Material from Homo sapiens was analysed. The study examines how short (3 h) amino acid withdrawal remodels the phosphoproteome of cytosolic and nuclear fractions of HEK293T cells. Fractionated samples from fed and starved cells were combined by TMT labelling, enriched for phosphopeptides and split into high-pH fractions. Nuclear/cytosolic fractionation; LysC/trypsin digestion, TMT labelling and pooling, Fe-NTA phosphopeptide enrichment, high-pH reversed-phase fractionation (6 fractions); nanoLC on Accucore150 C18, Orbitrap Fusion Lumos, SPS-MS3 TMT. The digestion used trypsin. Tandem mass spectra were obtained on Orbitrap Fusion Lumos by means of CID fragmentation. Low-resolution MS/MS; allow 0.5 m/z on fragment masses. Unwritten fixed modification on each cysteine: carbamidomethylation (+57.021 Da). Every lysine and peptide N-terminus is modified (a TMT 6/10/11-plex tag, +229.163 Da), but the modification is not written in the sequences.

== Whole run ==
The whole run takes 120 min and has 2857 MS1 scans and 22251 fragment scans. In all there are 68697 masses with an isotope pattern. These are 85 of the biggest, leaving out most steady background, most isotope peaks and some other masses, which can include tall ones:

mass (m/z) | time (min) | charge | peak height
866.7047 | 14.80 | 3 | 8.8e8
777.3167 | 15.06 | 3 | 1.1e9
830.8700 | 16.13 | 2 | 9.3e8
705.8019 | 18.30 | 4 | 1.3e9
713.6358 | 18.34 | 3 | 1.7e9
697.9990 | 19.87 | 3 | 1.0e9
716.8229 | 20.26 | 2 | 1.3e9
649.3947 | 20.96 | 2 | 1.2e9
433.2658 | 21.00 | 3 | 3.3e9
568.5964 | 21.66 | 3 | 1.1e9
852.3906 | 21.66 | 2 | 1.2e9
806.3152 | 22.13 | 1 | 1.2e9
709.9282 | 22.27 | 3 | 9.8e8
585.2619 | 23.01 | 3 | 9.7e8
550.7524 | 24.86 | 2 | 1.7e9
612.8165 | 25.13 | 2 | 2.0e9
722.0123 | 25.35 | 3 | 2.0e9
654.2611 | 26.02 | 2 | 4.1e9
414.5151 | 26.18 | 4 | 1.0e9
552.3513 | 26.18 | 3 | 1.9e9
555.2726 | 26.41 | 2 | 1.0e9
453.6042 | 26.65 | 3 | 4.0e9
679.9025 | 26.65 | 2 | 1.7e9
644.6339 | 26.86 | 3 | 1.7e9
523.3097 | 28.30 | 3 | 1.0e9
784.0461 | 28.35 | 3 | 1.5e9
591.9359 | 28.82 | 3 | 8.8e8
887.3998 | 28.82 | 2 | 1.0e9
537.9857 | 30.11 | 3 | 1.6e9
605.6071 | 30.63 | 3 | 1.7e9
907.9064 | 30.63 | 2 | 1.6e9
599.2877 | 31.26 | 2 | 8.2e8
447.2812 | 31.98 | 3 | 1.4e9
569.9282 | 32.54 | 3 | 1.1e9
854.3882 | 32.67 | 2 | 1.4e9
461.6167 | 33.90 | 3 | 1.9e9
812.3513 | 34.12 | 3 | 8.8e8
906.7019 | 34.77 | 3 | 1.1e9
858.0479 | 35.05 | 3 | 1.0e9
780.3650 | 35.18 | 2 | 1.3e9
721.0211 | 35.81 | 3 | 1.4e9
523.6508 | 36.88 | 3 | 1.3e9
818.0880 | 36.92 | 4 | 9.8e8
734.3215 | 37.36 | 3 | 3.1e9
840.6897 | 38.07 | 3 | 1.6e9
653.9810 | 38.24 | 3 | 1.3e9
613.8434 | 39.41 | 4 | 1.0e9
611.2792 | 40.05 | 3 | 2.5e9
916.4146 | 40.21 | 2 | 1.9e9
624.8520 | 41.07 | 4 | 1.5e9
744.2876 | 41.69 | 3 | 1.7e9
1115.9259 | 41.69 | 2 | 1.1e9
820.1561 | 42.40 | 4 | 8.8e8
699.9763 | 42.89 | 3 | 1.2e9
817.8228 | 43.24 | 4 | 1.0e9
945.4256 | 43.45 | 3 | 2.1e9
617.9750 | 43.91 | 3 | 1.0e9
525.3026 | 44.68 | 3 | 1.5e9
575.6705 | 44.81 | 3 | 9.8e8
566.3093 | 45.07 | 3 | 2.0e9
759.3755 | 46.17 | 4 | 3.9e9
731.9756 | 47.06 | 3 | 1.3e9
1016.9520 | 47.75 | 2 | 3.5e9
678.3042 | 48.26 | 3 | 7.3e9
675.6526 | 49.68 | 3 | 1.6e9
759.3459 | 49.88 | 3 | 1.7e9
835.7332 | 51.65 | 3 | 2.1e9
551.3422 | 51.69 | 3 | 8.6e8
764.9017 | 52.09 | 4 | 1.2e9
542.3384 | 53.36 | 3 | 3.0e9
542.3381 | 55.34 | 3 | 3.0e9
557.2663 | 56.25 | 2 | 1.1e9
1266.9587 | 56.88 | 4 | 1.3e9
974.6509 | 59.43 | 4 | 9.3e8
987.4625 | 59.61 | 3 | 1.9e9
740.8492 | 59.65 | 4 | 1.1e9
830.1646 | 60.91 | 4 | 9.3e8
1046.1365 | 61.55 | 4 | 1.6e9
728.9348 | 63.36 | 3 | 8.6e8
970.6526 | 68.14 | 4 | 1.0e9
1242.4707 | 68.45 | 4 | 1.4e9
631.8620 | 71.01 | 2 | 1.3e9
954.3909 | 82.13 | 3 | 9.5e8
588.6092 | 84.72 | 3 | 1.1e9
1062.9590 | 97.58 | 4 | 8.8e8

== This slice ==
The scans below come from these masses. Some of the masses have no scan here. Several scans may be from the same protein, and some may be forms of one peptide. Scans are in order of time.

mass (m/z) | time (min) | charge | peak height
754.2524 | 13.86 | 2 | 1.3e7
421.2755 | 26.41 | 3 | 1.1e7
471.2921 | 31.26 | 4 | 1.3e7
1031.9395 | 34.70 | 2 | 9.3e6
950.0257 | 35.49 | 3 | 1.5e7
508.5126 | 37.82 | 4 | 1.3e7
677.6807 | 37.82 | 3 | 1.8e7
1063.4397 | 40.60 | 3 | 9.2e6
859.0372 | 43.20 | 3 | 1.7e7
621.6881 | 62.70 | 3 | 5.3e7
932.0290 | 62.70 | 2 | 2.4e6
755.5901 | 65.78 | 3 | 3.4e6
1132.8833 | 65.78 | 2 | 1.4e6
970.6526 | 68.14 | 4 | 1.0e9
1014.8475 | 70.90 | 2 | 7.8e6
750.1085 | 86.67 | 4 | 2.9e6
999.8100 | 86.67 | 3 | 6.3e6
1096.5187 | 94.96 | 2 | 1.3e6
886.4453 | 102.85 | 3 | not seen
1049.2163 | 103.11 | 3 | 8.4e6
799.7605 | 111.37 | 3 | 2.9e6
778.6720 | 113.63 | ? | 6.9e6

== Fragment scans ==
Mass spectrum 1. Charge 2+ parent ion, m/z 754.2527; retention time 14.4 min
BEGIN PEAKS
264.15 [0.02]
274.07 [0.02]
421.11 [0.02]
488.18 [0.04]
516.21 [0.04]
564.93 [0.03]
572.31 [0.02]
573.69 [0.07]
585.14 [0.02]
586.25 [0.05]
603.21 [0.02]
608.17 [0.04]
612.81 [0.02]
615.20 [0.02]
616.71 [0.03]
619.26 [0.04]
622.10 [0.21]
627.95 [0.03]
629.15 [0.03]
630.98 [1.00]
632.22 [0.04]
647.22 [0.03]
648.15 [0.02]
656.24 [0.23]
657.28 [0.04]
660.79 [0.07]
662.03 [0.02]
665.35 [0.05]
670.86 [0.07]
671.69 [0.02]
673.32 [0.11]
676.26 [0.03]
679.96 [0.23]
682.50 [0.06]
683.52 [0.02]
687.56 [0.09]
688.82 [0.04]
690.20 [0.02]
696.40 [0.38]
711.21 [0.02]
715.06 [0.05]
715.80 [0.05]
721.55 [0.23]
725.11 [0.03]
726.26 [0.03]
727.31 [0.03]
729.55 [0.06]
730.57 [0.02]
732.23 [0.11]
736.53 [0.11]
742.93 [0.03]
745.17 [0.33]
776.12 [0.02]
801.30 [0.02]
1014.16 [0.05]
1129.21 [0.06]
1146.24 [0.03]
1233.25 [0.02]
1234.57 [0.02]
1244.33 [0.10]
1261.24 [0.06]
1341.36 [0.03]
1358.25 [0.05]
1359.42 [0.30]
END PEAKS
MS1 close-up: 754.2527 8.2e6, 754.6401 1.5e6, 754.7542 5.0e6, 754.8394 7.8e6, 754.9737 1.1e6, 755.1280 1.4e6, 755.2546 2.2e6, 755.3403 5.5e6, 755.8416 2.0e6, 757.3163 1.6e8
Fragment assignments:
264.15,y2 +NM
488.18,b2 +EE
603.21,b3 +D
732.23,b4 +E
1014.16,b6 +S[Phospho]D
1129.21,b7 +D
1244.33,b8 +D
1358.25,b9 +N
585.14,b3-H2O
801.30,b5-H3PO4
1146.24,b8-H3PO4
1341.36,b9-NH3
745.17,precursor-H2O++
ID: EEDES[Phospho]DDDNM (fairly high)
Source protein: Proteasome subunit alpha type-3 (PSMA3, P25788)

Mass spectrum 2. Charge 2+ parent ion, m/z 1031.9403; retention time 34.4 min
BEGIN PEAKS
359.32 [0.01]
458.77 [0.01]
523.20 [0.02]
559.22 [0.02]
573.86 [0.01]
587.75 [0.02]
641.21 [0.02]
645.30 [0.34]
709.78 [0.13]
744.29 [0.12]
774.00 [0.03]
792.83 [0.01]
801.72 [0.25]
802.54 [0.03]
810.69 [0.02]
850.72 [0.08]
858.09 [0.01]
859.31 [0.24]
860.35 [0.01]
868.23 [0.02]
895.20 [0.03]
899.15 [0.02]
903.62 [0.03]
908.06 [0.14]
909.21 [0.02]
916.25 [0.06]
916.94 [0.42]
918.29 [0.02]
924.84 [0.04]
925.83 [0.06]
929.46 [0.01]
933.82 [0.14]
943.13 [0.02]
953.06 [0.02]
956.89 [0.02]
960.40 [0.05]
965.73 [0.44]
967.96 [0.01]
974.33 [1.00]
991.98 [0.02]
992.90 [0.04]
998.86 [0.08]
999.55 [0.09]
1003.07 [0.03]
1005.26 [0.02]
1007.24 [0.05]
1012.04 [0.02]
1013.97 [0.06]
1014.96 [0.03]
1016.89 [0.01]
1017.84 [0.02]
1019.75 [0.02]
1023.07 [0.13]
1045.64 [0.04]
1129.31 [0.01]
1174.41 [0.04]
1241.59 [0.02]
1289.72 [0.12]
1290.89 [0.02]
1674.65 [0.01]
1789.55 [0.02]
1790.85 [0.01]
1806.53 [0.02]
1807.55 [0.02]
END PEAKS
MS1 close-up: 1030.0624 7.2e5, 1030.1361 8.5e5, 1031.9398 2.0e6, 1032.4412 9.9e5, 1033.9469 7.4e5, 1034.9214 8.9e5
Fragment assignments:
645.30,y5
774.00,y6 +E
1045.64,b5
1289.72,b7 +ED
709.78,b8++ +E
850.72,b10++ +S[Phospho]D
965.73,b12++ +DD
801.72,b10-H3PO4++
859.31,b11-H3PO4++
916.94,b12-H3PO4++
1017.84,a5
1023.07,precursor-H2O++
1290.89,b7 isotope
ID: ESLKEEDES[Phospho]DDDN (high)
Source protein: Proteasome subunit alpha type-3 (PSMA3, P25788)

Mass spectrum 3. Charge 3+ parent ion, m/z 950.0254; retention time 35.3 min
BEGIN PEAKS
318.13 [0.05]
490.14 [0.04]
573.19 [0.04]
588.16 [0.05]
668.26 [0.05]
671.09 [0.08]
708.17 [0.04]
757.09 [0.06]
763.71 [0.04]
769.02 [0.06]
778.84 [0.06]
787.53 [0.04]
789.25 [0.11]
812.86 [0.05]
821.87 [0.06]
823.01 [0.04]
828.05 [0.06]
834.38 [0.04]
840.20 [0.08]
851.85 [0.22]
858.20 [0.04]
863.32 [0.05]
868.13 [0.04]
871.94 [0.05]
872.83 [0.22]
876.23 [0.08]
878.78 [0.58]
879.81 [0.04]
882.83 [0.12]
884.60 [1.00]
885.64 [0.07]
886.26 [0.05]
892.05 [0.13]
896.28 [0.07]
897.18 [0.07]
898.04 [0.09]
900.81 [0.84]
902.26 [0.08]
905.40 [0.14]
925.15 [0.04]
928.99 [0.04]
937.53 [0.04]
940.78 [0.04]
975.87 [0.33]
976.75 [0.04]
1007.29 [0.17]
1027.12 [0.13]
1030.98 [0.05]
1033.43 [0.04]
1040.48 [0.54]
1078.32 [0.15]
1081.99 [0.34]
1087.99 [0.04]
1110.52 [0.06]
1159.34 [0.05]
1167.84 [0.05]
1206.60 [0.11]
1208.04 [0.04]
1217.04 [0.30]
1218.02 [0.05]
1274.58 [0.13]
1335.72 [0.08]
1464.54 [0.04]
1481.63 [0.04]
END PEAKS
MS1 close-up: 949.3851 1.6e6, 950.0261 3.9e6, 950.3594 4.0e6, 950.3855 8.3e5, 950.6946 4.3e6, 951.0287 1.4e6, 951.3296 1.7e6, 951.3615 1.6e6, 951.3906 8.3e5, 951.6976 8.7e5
Fragment assignments:
588.16,y5
769.02,y6 +T[Phospho]
898.04,y7 +E
1027.12,y8 +E
757.09,y10++ +EK
821.87,y11++ +E
1087.99,y16++
789.25,b5
876.23,b6 +S
1007.29,b7 +M
1078.32,b8 +A
1206.60,b9 +Q
668.26,b10++ +E
1464.54,b11 +E
975.87,b13++ +KE
1040.48,b14++ +E
1159.34,b16++ +T[Phospho]G
1217.04,b17++ +D
1274.58,b18++ +D
318.13,y3-H3PO4
490.14,y5-H3PO4
671.09,y6-H3PO4
708.17,y10-H3PO4++
872.83,y13-H3PO4++
858.20,b6-H2O
1081.99,b15-H3PO4++
1110.52,b16-H3PO4++
1167.84,b17-H3PO4++
ID: EEGEDSMAQEEKEET[Phospho]GDDS[Phospho]D (high)
Source protein: WD repeat-containing protein 55 (WDR55, Q9H6Y2)

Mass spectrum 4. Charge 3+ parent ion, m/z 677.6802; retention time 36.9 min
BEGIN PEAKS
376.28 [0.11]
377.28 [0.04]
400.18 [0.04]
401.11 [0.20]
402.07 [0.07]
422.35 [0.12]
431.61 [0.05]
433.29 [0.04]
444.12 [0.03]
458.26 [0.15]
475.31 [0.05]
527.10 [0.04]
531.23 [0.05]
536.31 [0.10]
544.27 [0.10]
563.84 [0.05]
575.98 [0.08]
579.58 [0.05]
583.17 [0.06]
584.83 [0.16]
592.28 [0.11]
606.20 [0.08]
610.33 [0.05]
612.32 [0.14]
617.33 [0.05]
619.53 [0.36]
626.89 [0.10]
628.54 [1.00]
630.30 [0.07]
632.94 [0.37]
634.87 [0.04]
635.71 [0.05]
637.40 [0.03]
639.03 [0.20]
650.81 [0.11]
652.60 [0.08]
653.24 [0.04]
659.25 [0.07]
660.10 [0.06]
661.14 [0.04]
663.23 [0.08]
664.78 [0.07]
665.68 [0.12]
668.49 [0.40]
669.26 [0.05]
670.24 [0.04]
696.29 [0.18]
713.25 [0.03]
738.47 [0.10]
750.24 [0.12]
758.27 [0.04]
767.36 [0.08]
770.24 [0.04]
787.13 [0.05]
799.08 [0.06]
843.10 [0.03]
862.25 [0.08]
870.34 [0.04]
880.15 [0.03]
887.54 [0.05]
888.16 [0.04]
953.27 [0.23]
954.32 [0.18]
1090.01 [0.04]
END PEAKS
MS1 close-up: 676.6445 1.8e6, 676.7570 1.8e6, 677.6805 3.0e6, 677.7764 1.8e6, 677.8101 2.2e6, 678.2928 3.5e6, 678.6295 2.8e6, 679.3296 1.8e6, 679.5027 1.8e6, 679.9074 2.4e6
Fragment assignments:
376.28,y1 +K
475.31,y2 +V
663.23,y4 +ST
750.24,y5 +S
536.31,y8++ +PSH
619.53,y9++ +S[Phospho]
668.49,y10++ +P
696.29,b4
738.47,y12-H3PO4++
862.25,b6-H3PO4
431.61,b6-H3PO4++
592.28,b9-H3PO4++
635.71,b10-H3PO4++
531.23,a3
458.26,b2 or y2-NH3
377.28,y1 isotope
ID: IDTHPS[Phospho]PSHSSTVK (medium); IDTHPSPS[Phospho]HSSTVK (very low); IDT[Phospho]HPSPSHSSTVK (very low)
The doubt is over which residue is modified.
Source protein: THO complex subunit 2 (THOC2, Q8NI27)

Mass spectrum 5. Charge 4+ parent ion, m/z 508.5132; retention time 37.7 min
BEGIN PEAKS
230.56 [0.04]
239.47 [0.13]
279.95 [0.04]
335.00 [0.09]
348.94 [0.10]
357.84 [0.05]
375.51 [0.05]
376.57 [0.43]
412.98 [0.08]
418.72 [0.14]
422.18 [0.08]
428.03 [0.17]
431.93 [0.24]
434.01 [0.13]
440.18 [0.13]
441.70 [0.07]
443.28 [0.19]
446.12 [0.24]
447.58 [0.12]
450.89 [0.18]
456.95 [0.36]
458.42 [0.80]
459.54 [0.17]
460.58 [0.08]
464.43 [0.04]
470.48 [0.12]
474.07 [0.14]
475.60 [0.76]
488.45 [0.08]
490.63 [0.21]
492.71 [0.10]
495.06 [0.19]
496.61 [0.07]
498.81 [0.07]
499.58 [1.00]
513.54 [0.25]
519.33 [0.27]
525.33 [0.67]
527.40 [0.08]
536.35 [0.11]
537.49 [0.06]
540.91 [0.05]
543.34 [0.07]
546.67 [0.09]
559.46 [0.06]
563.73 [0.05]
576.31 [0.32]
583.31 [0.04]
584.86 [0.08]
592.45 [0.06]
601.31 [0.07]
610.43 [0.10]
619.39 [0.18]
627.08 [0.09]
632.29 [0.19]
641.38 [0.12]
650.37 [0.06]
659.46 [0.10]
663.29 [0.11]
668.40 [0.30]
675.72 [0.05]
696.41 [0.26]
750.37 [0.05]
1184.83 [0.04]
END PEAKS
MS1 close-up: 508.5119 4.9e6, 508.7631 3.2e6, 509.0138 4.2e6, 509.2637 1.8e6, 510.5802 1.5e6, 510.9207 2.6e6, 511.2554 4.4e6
Fragment assignments:
376.57,y1 +K
475.60,y2 +V
576.31,y3 +T
663.29,y4 +S
750.37,y5 +S
536.35,y8++ +PSH
668.40,y10++ +PS[Phospho]
446.12,y10+++
525.33,y12+++ +TH
458.42,b2 +ID
696.41,b4 +TH
348.94,b4++
641.38,b9++
428.03,b9+++
456.95,b10+++ +S
527.40,y8-H2O++
659.46,y10-H2O++
431.93,b6-H3PO4++
592.45,b9-H3PO4++
459.54,b2 isotope
ID: IDTHPS[Phospho]PSHSSTVK (fairly high)
Source protein: THO complex subunit 2 (THOC2, Q8NI27)

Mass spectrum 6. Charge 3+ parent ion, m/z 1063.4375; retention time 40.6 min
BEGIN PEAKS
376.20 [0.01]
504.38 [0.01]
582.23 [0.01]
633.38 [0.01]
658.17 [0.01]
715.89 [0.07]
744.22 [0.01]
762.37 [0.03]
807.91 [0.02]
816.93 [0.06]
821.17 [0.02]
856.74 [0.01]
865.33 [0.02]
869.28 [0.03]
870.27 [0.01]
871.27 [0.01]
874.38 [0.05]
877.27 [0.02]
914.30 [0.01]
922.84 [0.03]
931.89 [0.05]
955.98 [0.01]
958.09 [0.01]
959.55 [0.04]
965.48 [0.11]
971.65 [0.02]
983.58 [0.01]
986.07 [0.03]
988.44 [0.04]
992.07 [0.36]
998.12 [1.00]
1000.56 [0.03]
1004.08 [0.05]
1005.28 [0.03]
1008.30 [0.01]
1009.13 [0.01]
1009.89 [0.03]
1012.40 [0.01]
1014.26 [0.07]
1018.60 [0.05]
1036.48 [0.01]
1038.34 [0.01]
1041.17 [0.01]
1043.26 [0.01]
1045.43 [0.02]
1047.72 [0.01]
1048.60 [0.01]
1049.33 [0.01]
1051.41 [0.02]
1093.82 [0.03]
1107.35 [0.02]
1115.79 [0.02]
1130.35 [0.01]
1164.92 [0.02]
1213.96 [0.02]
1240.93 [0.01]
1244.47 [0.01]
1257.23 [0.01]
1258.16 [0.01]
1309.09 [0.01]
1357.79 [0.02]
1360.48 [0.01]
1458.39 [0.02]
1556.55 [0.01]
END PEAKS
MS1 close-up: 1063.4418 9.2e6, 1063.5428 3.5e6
Fragment assignments:
762.37,y4
877.27,y5 +D
992.07,y6 +D
715.89,b8++
816.93,b10++ +SD
874.38,b11++ +D
931.89,b12++ +D
922.84,b12-H2O++
1164.92,b16-H3PO4++
ID: GFEEEHKDSDDDS[Phospho]S[Phospho]DDEQEK (low); GFEEEHKDS[Phospho]DDDS[Phospho]SDDEQEK (very low); GFEEEHKDS[Phospho]DDDSS[Phospho]DDEQEK (very low)
The doubt is over which residue is modified.
Source protein: Splicing factor 3B subunit 2 (SF3B2, Q13435)

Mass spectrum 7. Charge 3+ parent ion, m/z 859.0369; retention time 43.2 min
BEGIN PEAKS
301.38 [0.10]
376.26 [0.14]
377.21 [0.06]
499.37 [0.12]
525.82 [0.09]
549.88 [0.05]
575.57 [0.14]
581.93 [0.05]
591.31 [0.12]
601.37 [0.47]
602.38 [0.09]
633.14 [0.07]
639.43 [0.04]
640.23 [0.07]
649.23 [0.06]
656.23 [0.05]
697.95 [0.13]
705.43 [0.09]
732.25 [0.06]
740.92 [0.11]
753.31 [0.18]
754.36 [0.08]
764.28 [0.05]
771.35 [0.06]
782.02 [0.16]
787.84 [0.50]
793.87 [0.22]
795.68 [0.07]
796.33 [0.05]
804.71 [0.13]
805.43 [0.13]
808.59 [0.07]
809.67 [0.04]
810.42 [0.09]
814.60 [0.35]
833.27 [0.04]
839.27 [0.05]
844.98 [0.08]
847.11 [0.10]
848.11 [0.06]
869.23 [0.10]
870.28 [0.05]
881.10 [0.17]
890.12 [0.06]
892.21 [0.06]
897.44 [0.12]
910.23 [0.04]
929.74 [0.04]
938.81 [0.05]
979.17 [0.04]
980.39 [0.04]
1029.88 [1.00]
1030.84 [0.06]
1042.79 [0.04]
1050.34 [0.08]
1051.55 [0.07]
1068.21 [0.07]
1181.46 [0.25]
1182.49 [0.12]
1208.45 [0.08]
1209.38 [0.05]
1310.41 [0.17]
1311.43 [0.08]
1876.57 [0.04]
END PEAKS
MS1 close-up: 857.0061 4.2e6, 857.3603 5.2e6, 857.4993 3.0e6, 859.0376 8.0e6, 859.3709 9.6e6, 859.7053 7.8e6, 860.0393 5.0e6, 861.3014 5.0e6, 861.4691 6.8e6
Fragment assignments:
376.26,y1 +K
601.37,y3 +PQ
869.23,y5 +ST[Phospho]
549.88,y7++ +TQ
633.14,y8++ +S[Phospho]
697.95,y9++ +E
833.27,y12++ +SAI
910.23,b6
1068.21,b8 +SA
1181.46,b9 +I
591.31,b9++
1310.41,b10 +E
897.44,b14++
764.28,y4-H2O
771.35,y5-H3PO4
705.43,y10-H3PO4++
1050.34,b8-H2O
804.71,b13-H3PO4++
844.98,b13-H2O++
1876.57,b15-H3PO4
938.81,b15-H3PO4++
301.38,y3++ or b1
740.92,b12-H3PO4++ or y11-H3PO4++
602.38,y3 isotope
870.28,y5 isotope
1182.49,b9 isotope
1311.43,b10 isotope
ID: AES[Phospho]PESSAIES[Phospho]TQST[Phospho]PQK (low); AESPES[Phospho]SAIES[Phospho]TQST[Phospho]PQK (very low); AES[Phospho]PESSAIEST[Phospho]QST[Phospho]PQK (very low)
The doubt is over which residue is modified.
Source protein: Sister chromatid cohesion protein PDS5 homolog B (PDS5B, Q9NTI5)

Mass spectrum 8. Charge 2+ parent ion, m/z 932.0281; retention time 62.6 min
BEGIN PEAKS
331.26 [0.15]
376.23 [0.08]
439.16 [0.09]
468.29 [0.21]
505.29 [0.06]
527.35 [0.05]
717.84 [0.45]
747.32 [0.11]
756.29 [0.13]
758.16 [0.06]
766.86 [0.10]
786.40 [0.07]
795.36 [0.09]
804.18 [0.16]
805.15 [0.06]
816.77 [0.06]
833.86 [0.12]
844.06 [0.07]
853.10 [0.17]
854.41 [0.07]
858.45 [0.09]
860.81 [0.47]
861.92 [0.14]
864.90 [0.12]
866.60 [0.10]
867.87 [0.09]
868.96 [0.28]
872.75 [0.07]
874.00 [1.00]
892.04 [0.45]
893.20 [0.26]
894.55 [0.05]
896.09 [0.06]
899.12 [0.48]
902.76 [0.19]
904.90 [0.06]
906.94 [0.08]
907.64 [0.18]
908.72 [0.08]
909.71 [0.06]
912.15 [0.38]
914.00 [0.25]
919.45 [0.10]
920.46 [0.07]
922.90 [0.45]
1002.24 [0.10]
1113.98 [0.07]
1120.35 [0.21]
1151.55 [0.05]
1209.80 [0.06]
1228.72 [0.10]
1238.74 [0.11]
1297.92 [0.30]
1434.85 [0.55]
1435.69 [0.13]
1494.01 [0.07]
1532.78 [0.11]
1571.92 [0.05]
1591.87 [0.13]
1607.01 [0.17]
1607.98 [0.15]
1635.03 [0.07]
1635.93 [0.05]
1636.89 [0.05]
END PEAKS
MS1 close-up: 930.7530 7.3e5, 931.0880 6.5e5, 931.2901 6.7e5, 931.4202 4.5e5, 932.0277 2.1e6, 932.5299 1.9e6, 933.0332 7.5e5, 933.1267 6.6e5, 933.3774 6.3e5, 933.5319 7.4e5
Fragment assignments:
468.29,y4
1532.78,y12
766.86,y12++
331.26,b1 +T
527.35,b3 +PV
1228.72,b8
1591.87,b11 +S[Phospho]PV
894.55,y6-H3PO4
1151.55,y9-H3PO4
1238.74,y10-H3PO4
1434.85,y12-H3PO4
717.84,y12-H3PO4++
1297.92,b9-H3PO4
1494.01,b11-H3PO4
922.90,precursor-H2O++
ID: TPVSGSLKS[Phospho]PVPR (high)
Source protein: THO complex subunit 2 (THOC2, Q8NI27)

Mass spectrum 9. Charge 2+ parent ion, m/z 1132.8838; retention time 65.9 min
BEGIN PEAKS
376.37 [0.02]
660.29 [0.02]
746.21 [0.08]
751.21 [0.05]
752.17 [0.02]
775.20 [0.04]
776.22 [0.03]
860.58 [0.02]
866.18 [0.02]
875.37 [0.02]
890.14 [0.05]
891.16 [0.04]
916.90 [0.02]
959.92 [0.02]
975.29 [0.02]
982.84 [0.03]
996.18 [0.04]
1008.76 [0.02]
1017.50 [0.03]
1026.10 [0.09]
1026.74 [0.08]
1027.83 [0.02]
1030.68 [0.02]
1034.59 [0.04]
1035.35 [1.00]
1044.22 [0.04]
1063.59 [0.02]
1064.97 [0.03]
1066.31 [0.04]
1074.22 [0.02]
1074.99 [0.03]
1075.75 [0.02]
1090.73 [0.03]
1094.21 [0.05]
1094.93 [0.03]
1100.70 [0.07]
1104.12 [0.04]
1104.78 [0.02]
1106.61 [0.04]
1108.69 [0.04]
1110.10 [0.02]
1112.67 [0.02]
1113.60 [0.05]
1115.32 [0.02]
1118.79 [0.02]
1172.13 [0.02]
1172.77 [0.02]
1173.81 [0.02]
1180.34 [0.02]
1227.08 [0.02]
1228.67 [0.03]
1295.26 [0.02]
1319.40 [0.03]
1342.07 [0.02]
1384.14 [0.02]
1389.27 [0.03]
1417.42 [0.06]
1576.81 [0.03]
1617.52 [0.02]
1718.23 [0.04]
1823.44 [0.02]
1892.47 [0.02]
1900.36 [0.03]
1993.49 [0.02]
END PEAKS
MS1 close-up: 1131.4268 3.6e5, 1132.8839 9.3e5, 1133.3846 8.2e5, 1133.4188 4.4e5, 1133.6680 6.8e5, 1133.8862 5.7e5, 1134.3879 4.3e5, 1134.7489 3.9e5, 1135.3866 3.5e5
Fragment assignments:
746.21,y11++
660.29,b3 +DWE
775.20,b4 +D
751.21,y6-H3PO4
866.18,y7-H3PO4
1074.22,b7-H3PO4
752.17,y6-H3PO4 isotope
ID: DWEDDS[Phospho]DEDMS[Phospho]NFDR (fairly high)
Source protein: Prostaglandin E synthase 3 (PTGES3, Q15185)

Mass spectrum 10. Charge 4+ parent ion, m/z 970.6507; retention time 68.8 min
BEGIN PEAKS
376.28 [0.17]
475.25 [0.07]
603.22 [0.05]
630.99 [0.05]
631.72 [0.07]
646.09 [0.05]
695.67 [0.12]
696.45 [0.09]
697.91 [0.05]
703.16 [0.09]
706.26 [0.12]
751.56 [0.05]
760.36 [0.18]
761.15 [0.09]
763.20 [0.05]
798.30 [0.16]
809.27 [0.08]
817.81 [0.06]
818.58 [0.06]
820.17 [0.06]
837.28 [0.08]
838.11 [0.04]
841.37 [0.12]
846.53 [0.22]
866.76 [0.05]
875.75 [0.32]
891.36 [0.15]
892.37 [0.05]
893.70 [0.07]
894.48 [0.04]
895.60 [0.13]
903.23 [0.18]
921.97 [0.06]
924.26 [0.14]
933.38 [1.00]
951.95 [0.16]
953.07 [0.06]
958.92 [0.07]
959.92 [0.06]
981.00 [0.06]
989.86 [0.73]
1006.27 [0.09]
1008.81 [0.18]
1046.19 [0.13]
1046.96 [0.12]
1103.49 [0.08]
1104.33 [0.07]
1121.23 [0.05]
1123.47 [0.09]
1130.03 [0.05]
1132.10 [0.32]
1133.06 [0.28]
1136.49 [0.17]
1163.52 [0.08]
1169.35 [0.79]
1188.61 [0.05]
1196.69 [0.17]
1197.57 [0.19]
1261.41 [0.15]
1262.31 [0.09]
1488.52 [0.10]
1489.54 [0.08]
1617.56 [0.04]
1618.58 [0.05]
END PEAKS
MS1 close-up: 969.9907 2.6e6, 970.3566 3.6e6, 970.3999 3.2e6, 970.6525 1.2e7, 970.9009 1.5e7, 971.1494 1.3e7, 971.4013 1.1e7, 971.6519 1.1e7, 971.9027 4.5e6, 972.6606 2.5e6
Fragment assignments: -
ID: none found

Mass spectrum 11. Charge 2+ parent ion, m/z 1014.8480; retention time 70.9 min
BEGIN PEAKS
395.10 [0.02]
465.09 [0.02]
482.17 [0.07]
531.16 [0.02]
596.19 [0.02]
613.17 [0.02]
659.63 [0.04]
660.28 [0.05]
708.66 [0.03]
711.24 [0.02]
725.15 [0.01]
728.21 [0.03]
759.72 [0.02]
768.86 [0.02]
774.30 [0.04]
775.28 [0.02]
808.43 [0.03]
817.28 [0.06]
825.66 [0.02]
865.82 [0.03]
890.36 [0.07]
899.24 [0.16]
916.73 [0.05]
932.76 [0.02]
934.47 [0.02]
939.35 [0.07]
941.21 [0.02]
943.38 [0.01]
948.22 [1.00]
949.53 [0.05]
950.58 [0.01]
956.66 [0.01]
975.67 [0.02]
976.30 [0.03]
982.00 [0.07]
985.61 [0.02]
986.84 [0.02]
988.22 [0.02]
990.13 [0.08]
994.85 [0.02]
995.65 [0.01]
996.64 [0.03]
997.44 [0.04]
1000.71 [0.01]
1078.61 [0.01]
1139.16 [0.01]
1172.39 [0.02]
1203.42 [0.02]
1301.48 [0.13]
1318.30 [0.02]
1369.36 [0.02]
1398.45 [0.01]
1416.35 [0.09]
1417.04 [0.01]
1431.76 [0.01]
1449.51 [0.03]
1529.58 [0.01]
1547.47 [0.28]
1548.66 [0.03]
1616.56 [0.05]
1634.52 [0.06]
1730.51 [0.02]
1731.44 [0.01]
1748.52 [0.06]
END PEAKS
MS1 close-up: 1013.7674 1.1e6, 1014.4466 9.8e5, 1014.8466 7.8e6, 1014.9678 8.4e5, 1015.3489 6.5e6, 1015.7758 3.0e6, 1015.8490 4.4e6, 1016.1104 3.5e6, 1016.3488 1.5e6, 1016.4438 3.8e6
Fragment assignments:
395.10,y3 +NFD
482.17,y4 +S
613.17,y5 +M
728.21,y6 +D
660.28,b3 +DWE
775.28,b4 +D
890.36,b5 +D
1172.39,b7 +S[Phospho]D
1301.48,b8 +E
1416.35,b9 +D
1547.47,b10 +M
1634.52,b11 +S
1748.52,b12 +N
465.09,y4-NH3
711.24,y6-NH3
1203.42,b8-H3PO4
1398.45,b9-H2O
1449.51,b10-H3PO4
1616.56,b11-H2O
1730.51,b12-H2O
1548.66,b10 isotope
ID: DWEDDS[Phospho]DEDMSNFD (high)
Source protein: Prostaglandin E synthase 3 (PTGES3, Q15185)

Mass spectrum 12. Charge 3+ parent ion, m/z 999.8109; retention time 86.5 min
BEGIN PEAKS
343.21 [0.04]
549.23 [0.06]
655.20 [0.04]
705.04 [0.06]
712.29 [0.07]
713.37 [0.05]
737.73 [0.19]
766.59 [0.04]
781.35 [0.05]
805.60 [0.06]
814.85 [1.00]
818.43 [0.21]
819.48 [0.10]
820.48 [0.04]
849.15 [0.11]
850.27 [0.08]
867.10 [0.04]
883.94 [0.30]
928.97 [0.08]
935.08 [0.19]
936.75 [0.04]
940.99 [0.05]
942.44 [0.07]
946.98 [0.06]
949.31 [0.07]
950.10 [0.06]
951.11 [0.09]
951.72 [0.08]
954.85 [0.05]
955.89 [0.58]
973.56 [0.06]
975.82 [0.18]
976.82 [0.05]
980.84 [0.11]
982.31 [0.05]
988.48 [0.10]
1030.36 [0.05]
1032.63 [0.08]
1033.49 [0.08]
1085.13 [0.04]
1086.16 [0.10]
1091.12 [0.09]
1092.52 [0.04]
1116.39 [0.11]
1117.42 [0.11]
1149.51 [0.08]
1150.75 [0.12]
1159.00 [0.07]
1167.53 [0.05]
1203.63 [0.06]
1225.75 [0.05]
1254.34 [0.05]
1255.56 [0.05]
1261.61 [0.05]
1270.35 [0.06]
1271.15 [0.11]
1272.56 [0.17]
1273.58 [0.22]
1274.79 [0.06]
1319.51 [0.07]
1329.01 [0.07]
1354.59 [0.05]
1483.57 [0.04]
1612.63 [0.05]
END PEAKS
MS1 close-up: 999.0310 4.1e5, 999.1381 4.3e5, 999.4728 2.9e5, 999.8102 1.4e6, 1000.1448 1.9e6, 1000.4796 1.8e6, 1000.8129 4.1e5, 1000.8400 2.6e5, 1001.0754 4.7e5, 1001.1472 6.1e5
Fragment assignments:
549.23,y5
712.29,y6 +Y
1092.52,y10
1149.51,y11 +G
1319.51,y13 +GL
737.73,y15++ +PG
814.85,y17++ +PG
343.21,b1 +L
655.20,b4 +PNT
818.43,b5 +Y
1116.39,b8 +PNS
1203.63,b9 +S
975.82,y20-H2O++
1272.56,b10-H3PO4
849.15,y7 or y18-H3PO4++
ID: LPNTYPNSSS[Phospho]PGPGGLGGSVHYATMAR (fairly high)
Source protein: Dedicator of cytokinesis protein 7 (DOCK7, Q96N67)

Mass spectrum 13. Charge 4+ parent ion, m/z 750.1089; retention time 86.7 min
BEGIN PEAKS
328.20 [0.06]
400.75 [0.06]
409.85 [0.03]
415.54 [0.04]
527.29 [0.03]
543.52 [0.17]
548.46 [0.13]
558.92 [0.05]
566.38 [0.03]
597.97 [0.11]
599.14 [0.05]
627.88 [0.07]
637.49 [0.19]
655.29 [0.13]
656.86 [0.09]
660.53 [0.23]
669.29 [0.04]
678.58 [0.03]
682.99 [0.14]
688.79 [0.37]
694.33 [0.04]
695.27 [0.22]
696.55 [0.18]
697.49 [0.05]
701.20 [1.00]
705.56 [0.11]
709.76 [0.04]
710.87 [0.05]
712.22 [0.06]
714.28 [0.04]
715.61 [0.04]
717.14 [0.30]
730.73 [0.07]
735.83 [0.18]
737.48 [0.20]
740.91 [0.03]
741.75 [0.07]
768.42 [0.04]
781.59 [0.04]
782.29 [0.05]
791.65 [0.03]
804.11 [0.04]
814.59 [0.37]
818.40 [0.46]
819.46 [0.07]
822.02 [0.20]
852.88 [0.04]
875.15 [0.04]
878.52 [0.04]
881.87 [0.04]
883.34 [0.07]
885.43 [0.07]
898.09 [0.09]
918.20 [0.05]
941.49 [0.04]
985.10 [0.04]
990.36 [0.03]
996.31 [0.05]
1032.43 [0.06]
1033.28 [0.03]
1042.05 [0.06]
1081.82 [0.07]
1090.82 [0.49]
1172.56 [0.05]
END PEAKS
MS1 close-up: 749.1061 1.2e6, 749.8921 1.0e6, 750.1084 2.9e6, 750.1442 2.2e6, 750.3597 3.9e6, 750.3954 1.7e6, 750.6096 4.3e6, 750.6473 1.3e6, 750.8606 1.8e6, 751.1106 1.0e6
Same neutral mass as scan 12, in a different charge state and at about the same time. Recurring here: that scan's b4, b5, y6, y15++ and y17++.
Fragment assignments:
712.22,y6
660.53,y13++
688.79,y14++ +G
737.48,y15++ +P
814.59,y17++ +PG
543.52,y17+++
898.09,y18++ +S[Phospho]
941.49,y19++ +S
985.10,y20++ +S
1090.82,y22++ +PN
655.29,b4
818.40,b5 +Y
694.33,y6-H2O
637.49,b4-H2O
695.27,y21+++ or y6-NH3
ID: LPNTYPNSSS[Phospho]PGPGGLGGSVHYATMAR (fairly high); LPNTYPNSS[Phospho]SPGPGGLGGSVHYATMAR (very low)
The doubt is over which residue is modified.
Source protein: Dedicator of cytokinesis protein 7 (DOCK7, Q96N67)

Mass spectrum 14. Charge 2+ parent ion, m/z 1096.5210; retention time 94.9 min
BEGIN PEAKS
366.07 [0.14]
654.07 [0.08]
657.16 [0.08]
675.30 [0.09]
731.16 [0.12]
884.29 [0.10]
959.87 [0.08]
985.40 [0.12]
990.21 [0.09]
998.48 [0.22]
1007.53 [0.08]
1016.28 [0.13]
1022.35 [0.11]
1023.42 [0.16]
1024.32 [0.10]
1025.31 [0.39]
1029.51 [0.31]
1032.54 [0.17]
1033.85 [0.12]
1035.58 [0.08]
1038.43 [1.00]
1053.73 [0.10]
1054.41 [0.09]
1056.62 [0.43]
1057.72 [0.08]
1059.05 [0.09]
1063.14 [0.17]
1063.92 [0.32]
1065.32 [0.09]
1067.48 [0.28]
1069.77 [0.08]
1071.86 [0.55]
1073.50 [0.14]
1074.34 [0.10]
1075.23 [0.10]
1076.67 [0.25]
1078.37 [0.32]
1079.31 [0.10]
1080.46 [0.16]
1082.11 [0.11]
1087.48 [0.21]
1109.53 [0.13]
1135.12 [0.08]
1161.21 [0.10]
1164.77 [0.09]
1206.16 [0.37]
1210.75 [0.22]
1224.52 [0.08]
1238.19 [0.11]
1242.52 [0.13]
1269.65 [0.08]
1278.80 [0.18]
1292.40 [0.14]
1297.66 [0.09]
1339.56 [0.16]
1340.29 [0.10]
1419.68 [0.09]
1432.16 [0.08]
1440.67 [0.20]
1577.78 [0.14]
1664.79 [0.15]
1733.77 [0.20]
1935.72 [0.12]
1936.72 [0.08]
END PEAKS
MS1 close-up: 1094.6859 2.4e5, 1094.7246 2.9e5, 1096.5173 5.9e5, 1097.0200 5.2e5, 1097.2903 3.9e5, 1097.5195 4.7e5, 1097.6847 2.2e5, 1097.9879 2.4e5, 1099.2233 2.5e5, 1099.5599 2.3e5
Fragment assignments:
675.30,y6
1109.53,y10
1210.75,y11 +T
1339.56,y12 +E
1440.67,y13 +T
1577.78,y14 +H
1664.79,y15 +S
1733.77,y16-H3PO4
884.29,b6-H3PO4
985.40,b7-H3PO4
1065.32,b7-H2O
654.07,b10-H3PO4++
1419.68,b11-H3PO4
1087.48,precursor-H2O++
ID: MS[Phospho]SHTETSSFLQTLTGR (low); MSS[Phospho]HTETSSFLQTLTGR (very low)
The doubt is over which residue is modified.
Source protein: Dedicator of cytokinesis protein 7 (DOCK7, Q96N67)

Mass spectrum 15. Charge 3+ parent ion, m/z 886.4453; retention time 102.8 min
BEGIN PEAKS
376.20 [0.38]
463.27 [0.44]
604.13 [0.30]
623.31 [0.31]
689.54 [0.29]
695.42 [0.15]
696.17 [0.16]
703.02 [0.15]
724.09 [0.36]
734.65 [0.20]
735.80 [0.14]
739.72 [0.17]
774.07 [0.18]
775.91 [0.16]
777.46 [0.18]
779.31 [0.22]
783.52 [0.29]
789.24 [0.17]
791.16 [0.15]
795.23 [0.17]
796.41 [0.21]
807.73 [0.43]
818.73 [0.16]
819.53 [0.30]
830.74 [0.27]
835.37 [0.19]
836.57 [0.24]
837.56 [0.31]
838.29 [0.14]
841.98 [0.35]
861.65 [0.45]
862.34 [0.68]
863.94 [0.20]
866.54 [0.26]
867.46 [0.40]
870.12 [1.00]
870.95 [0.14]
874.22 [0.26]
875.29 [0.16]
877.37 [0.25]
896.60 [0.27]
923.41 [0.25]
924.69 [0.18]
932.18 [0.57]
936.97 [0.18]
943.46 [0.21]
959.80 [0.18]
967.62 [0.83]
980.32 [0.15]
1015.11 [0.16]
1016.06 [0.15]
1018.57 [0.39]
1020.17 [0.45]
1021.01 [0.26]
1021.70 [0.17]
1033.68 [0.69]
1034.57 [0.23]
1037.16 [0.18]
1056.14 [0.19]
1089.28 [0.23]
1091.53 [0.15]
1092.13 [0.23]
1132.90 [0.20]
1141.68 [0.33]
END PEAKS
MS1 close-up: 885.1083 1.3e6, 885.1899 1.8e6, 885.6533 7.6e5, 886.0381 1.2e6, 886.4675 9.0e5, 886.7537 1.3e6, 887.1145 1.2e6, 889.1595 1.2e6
Fragment assignments:
376.20,y1 +K
463.27,y2 +S
623.31,y3 +C
724.09,y4 +T
795.23,y5 +A
866.54,y6 +A
819.53,y13++
1092.13,y18++
783.52,b13++
896.60,b15++ +LL
932.18,b16++ +A
967.62,b17++ +A
1141.68,b20++ +TCS
734.65,b13-H3PO4++
791.16,b14-H3PO4++
ID: TSGSQDSQPS[Phospho]PLALLAATCSK (medium); TSGS[Phospho]QDSQPSPLALLAATCSK (very low); TS[Phospho]GSQDSQPSPLALLAATCSK (very low)
The doubt is over which residue is modified.
Source protein: Transcription factor Sp4 (SP4, Q02446), if the peptide is right

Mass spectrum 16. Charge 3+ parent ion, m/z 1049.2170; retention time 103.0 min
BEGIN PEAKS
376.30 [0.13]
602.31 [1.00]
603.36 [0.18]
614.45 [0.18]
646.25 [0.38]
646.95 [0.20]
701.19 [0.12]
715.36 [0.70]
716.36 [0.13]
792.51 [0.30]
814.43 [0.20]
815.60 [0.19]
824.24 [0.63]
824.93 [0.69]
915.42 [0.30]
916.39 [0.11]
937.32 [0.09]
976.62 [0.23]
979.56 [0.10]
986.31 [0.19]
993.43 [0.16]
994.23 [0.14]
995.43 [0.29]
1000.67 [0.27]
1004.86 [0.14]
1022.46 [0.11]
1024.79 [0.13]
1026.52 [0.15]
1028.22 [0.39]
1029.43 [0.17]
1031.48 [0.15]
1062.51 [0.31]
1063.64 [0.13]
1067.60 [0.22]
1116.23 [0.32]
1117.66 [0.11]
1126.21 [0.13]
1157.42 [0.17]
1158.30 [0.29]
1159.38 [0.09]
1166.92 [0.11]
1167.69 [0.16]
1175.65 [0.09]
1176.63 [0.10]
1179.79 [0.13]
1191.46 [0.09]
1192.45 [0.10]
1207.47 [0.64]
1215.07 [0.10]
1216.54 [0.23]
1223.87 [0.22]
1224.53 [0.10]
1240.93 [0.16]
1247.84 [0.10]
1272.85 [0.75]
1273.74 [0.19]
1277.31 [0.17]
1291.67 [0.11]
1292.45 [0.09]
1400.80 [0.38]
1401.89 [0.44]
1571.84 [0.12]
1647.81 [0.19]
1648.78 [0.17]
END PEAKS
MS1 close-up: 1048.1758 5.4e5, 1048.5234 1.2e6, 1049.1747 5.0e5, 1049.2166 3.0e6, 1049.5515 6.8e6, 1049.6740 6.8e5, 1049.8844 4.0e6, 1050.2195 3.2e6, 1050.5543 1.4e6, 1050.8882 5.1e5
Fragment assignments:
376.30,y1 +K
602.31,y3 +PE
715.36,y4 +L
814.43,y5 +V
915.42,y6 +T
1062.51,y7 +F
1175.65,y8 +L
1400.80,y10 +PQ
701.19,y10++
1176.63,b6
1291.67,b7 +D
646.25,b7++
986.31,b13++
1116.23,b15++ +LF
1216.54,b17++ +TV
1272.85,b18++ +L
1647.81,b11-H3PO4
824.24,b11-H3PO4++
993.43,b14-H3PO4++
1117.66,b16-H3PO4++
1166.92,b16++ or b17-H3PO4++
1207.47,b17-H2O++ or b17-NH3++
1223.87,b18-H3PO4++ or y19++
603.36,y3 isotope
716.36,y4 isotope
916.39,y6 isotope
1063.64,y7 isotope
1648.78,b11-H3PO4 isotope
ID: KIEEAM[Oxidation]DGSET[Phospho]PQLFTVLPEK (medium); KIEEAM[Oxidation]DGS[Phospho]ETPQLFTVLPEK (very low)
The doubt is over which residue is modified.
Source protein: Splicing factor 3B subunit 2 (SF3B2, Q13435)

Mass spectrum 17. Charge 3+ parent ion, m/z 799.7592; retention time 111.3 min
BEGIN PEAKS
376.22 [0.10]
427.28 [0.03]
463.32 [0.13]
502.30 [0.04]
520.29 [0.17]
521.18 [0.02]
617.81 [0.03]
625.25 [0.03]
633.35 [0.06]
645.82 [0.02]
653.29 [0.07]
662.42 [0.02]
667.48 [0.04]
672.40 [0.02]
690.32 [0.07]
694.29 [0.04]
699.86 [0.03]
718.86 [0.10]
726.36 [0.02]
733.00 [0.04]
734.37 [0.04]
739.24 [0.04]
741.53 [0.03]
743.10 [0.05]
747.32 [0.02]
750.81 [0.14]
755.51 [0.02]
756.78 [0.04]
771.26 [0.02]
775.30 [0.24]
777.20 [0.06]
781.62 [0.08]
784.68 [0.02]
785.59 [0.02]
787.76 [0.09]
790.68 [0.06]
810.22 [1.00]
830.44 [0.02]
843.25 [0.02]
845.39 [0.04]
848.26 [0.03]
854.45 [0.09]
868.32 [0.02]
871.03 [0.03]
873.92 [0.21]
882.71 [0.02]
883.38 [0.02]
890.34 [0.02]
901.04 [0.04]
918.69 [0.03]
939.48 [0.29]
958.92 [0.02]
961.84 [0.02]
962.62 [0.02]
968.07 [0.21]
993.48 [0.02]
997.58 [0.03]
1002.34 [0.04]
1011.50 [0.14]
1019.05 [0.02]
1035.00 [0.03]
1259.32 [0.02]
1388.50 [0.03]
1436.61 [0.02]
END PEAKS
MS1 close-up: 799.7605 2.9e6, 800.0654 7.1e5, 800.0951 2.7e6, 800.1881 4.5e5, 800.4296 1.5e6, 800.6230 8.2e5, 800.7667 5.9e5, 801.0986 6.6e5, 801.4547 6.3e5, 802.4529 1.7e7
Fragment assignments:
376.22,y1 +K
463.32,y2 +S
520.29,y3 +G
633.35,y4 +L
690.32,y5 +G
625.25,b3 +S[Phospho]ID
662.42,b10++
1436.61,b11 +L
718.86,b11++
775.30,b12++ +L
854.45,b14++ +AS
968.07,b17++ +GLG
1011.50,b18++ +S
502.30,y3-H2O
830.44,y7-H2O
739.24,b5-H3PO4
653.29,b10-H2O++
726.36,b12-H3PO4++
845.39,b14-H2O++
873.92,b15-H2O++
694.29,a4
939.48,b7-H3PO4 or b16++
521.18,y3 isotope
ID: S[Phospho]IDPDSIQSALLASGLGSK (low); SIDPDSIQS[Phospho]ALLASGLGSK (very low); SIDPDS[Phospho]IQSALLASGLGSK (very low)
The doubt is over which residue is modified.
Source protein: Protein strawberry notch homolog 1 (SBNO1, A3KN83)

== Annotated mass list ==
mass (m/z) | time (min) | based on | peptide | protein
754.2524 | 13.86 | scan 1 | EEDES[Phospho]DDDNM | PSMA3
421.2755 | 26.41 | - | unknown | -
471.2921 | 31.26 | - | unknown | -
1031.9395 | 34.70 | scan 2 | ESLKEEDES[Phospho]DDDN | PSMA3
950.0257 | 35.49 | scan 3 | EEGEDSMAQEEKEET[Phospho]GDDS[Phospho]D | WDR55
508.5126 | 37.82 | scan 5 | IDTHPS[Phospho]PSHSSTVK | THOC2
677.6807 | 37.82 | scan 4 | IDTHPS[Phospho]PSHSSTVK (site uncertain) | THOC2
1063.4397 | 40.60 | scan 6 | GFEEEHKDSDDDS[Phospho]S[Phospho]DDEQEK (site uncertain) | SF3B2
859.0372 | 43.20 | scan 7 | AES[Phospho]PESSAIES[Phospho]TQST[Phospho]PQK (site uncertain) | PDS5B
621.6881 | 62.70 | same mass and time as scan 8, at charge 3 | TPVSGSLKS[Phospho]PVPR | THOC2
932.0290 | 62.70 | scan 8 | TPVSGSLKS[Phospho]PVPR | THOC2
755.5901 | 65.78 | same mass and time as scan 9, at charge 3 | DWEDDS[Phospho]DEDMS[Phospho]NFDR | PTGES3
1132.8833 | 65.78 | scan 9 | DWEDDS[Phospho]DEDMS[Phospho]NFDR | PTGES3
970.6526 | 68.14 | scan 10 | unknown | -
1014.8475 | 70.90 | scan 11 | DWEDDS[Phospho]DEDMSNFD | PTGES3
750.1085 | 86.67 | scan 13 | LPNTYPNSSS[Phospho]PGPGGLGGSVHYATMAR (site uncertain) | DOCK7
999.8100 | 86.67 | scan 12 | LPNTYPNSSS[Phospho]PGPGGLGGSVHYATMAR | DOCK7
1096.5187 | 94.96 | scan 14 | MS[Phospho]SHTETSSFLQTLTGR (site uncertain) | DOCK7
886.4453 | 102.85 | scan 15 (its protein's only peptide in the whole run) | TSGSQDSQPS[Phospho]PLALLAATCSK (uncertain) | SP4, if the peptide is right (rests on one peptide)
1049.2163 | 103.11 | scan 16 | KIEEAM[Oxidation]DGSET[Phospho]PQLFTVLPEK (site uncertain) | SF3B2
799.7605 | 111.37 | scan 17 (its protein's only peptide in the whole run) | S[Phospho]IDPDSIQSALLASGLGSK (site uncertain) | SBNO1 (rests on one peptide)
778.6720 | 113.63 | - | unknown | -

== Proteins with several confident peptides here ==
- Scans 1 and 2: 2 peptides of Proteasome subunit alpha type-3 (PSMA3, P25788). These scans cover residues 242-255 of its 255 residues.
- Scans 4, 5 and 8: 2 peptides of THO complex subunit 2 (THOC2, Q8NI27). These scans cover residues 1385-1397 and 1412-1425 of its 1593 residues.
- Scans 6 and 16: 2 peptides of Splicing factor 3B subunit 2 (SF3B2, Q13435). These scans cover residues 423-442 and 770-790 of its 895 residues.
- Scans 9 and 11: 2 peptides of Prostaglandin E synthase 3 (PTGES3, Q15185). These scans cover residues 108-122 of its 160 residues.
- Scans 12, 13 and 14: 2 peptides of Dedicator of cytokinesis protein 7 (DOCK7, Q96N67). These scans cover residues 855-881 and 962-978 of its 2140 residues.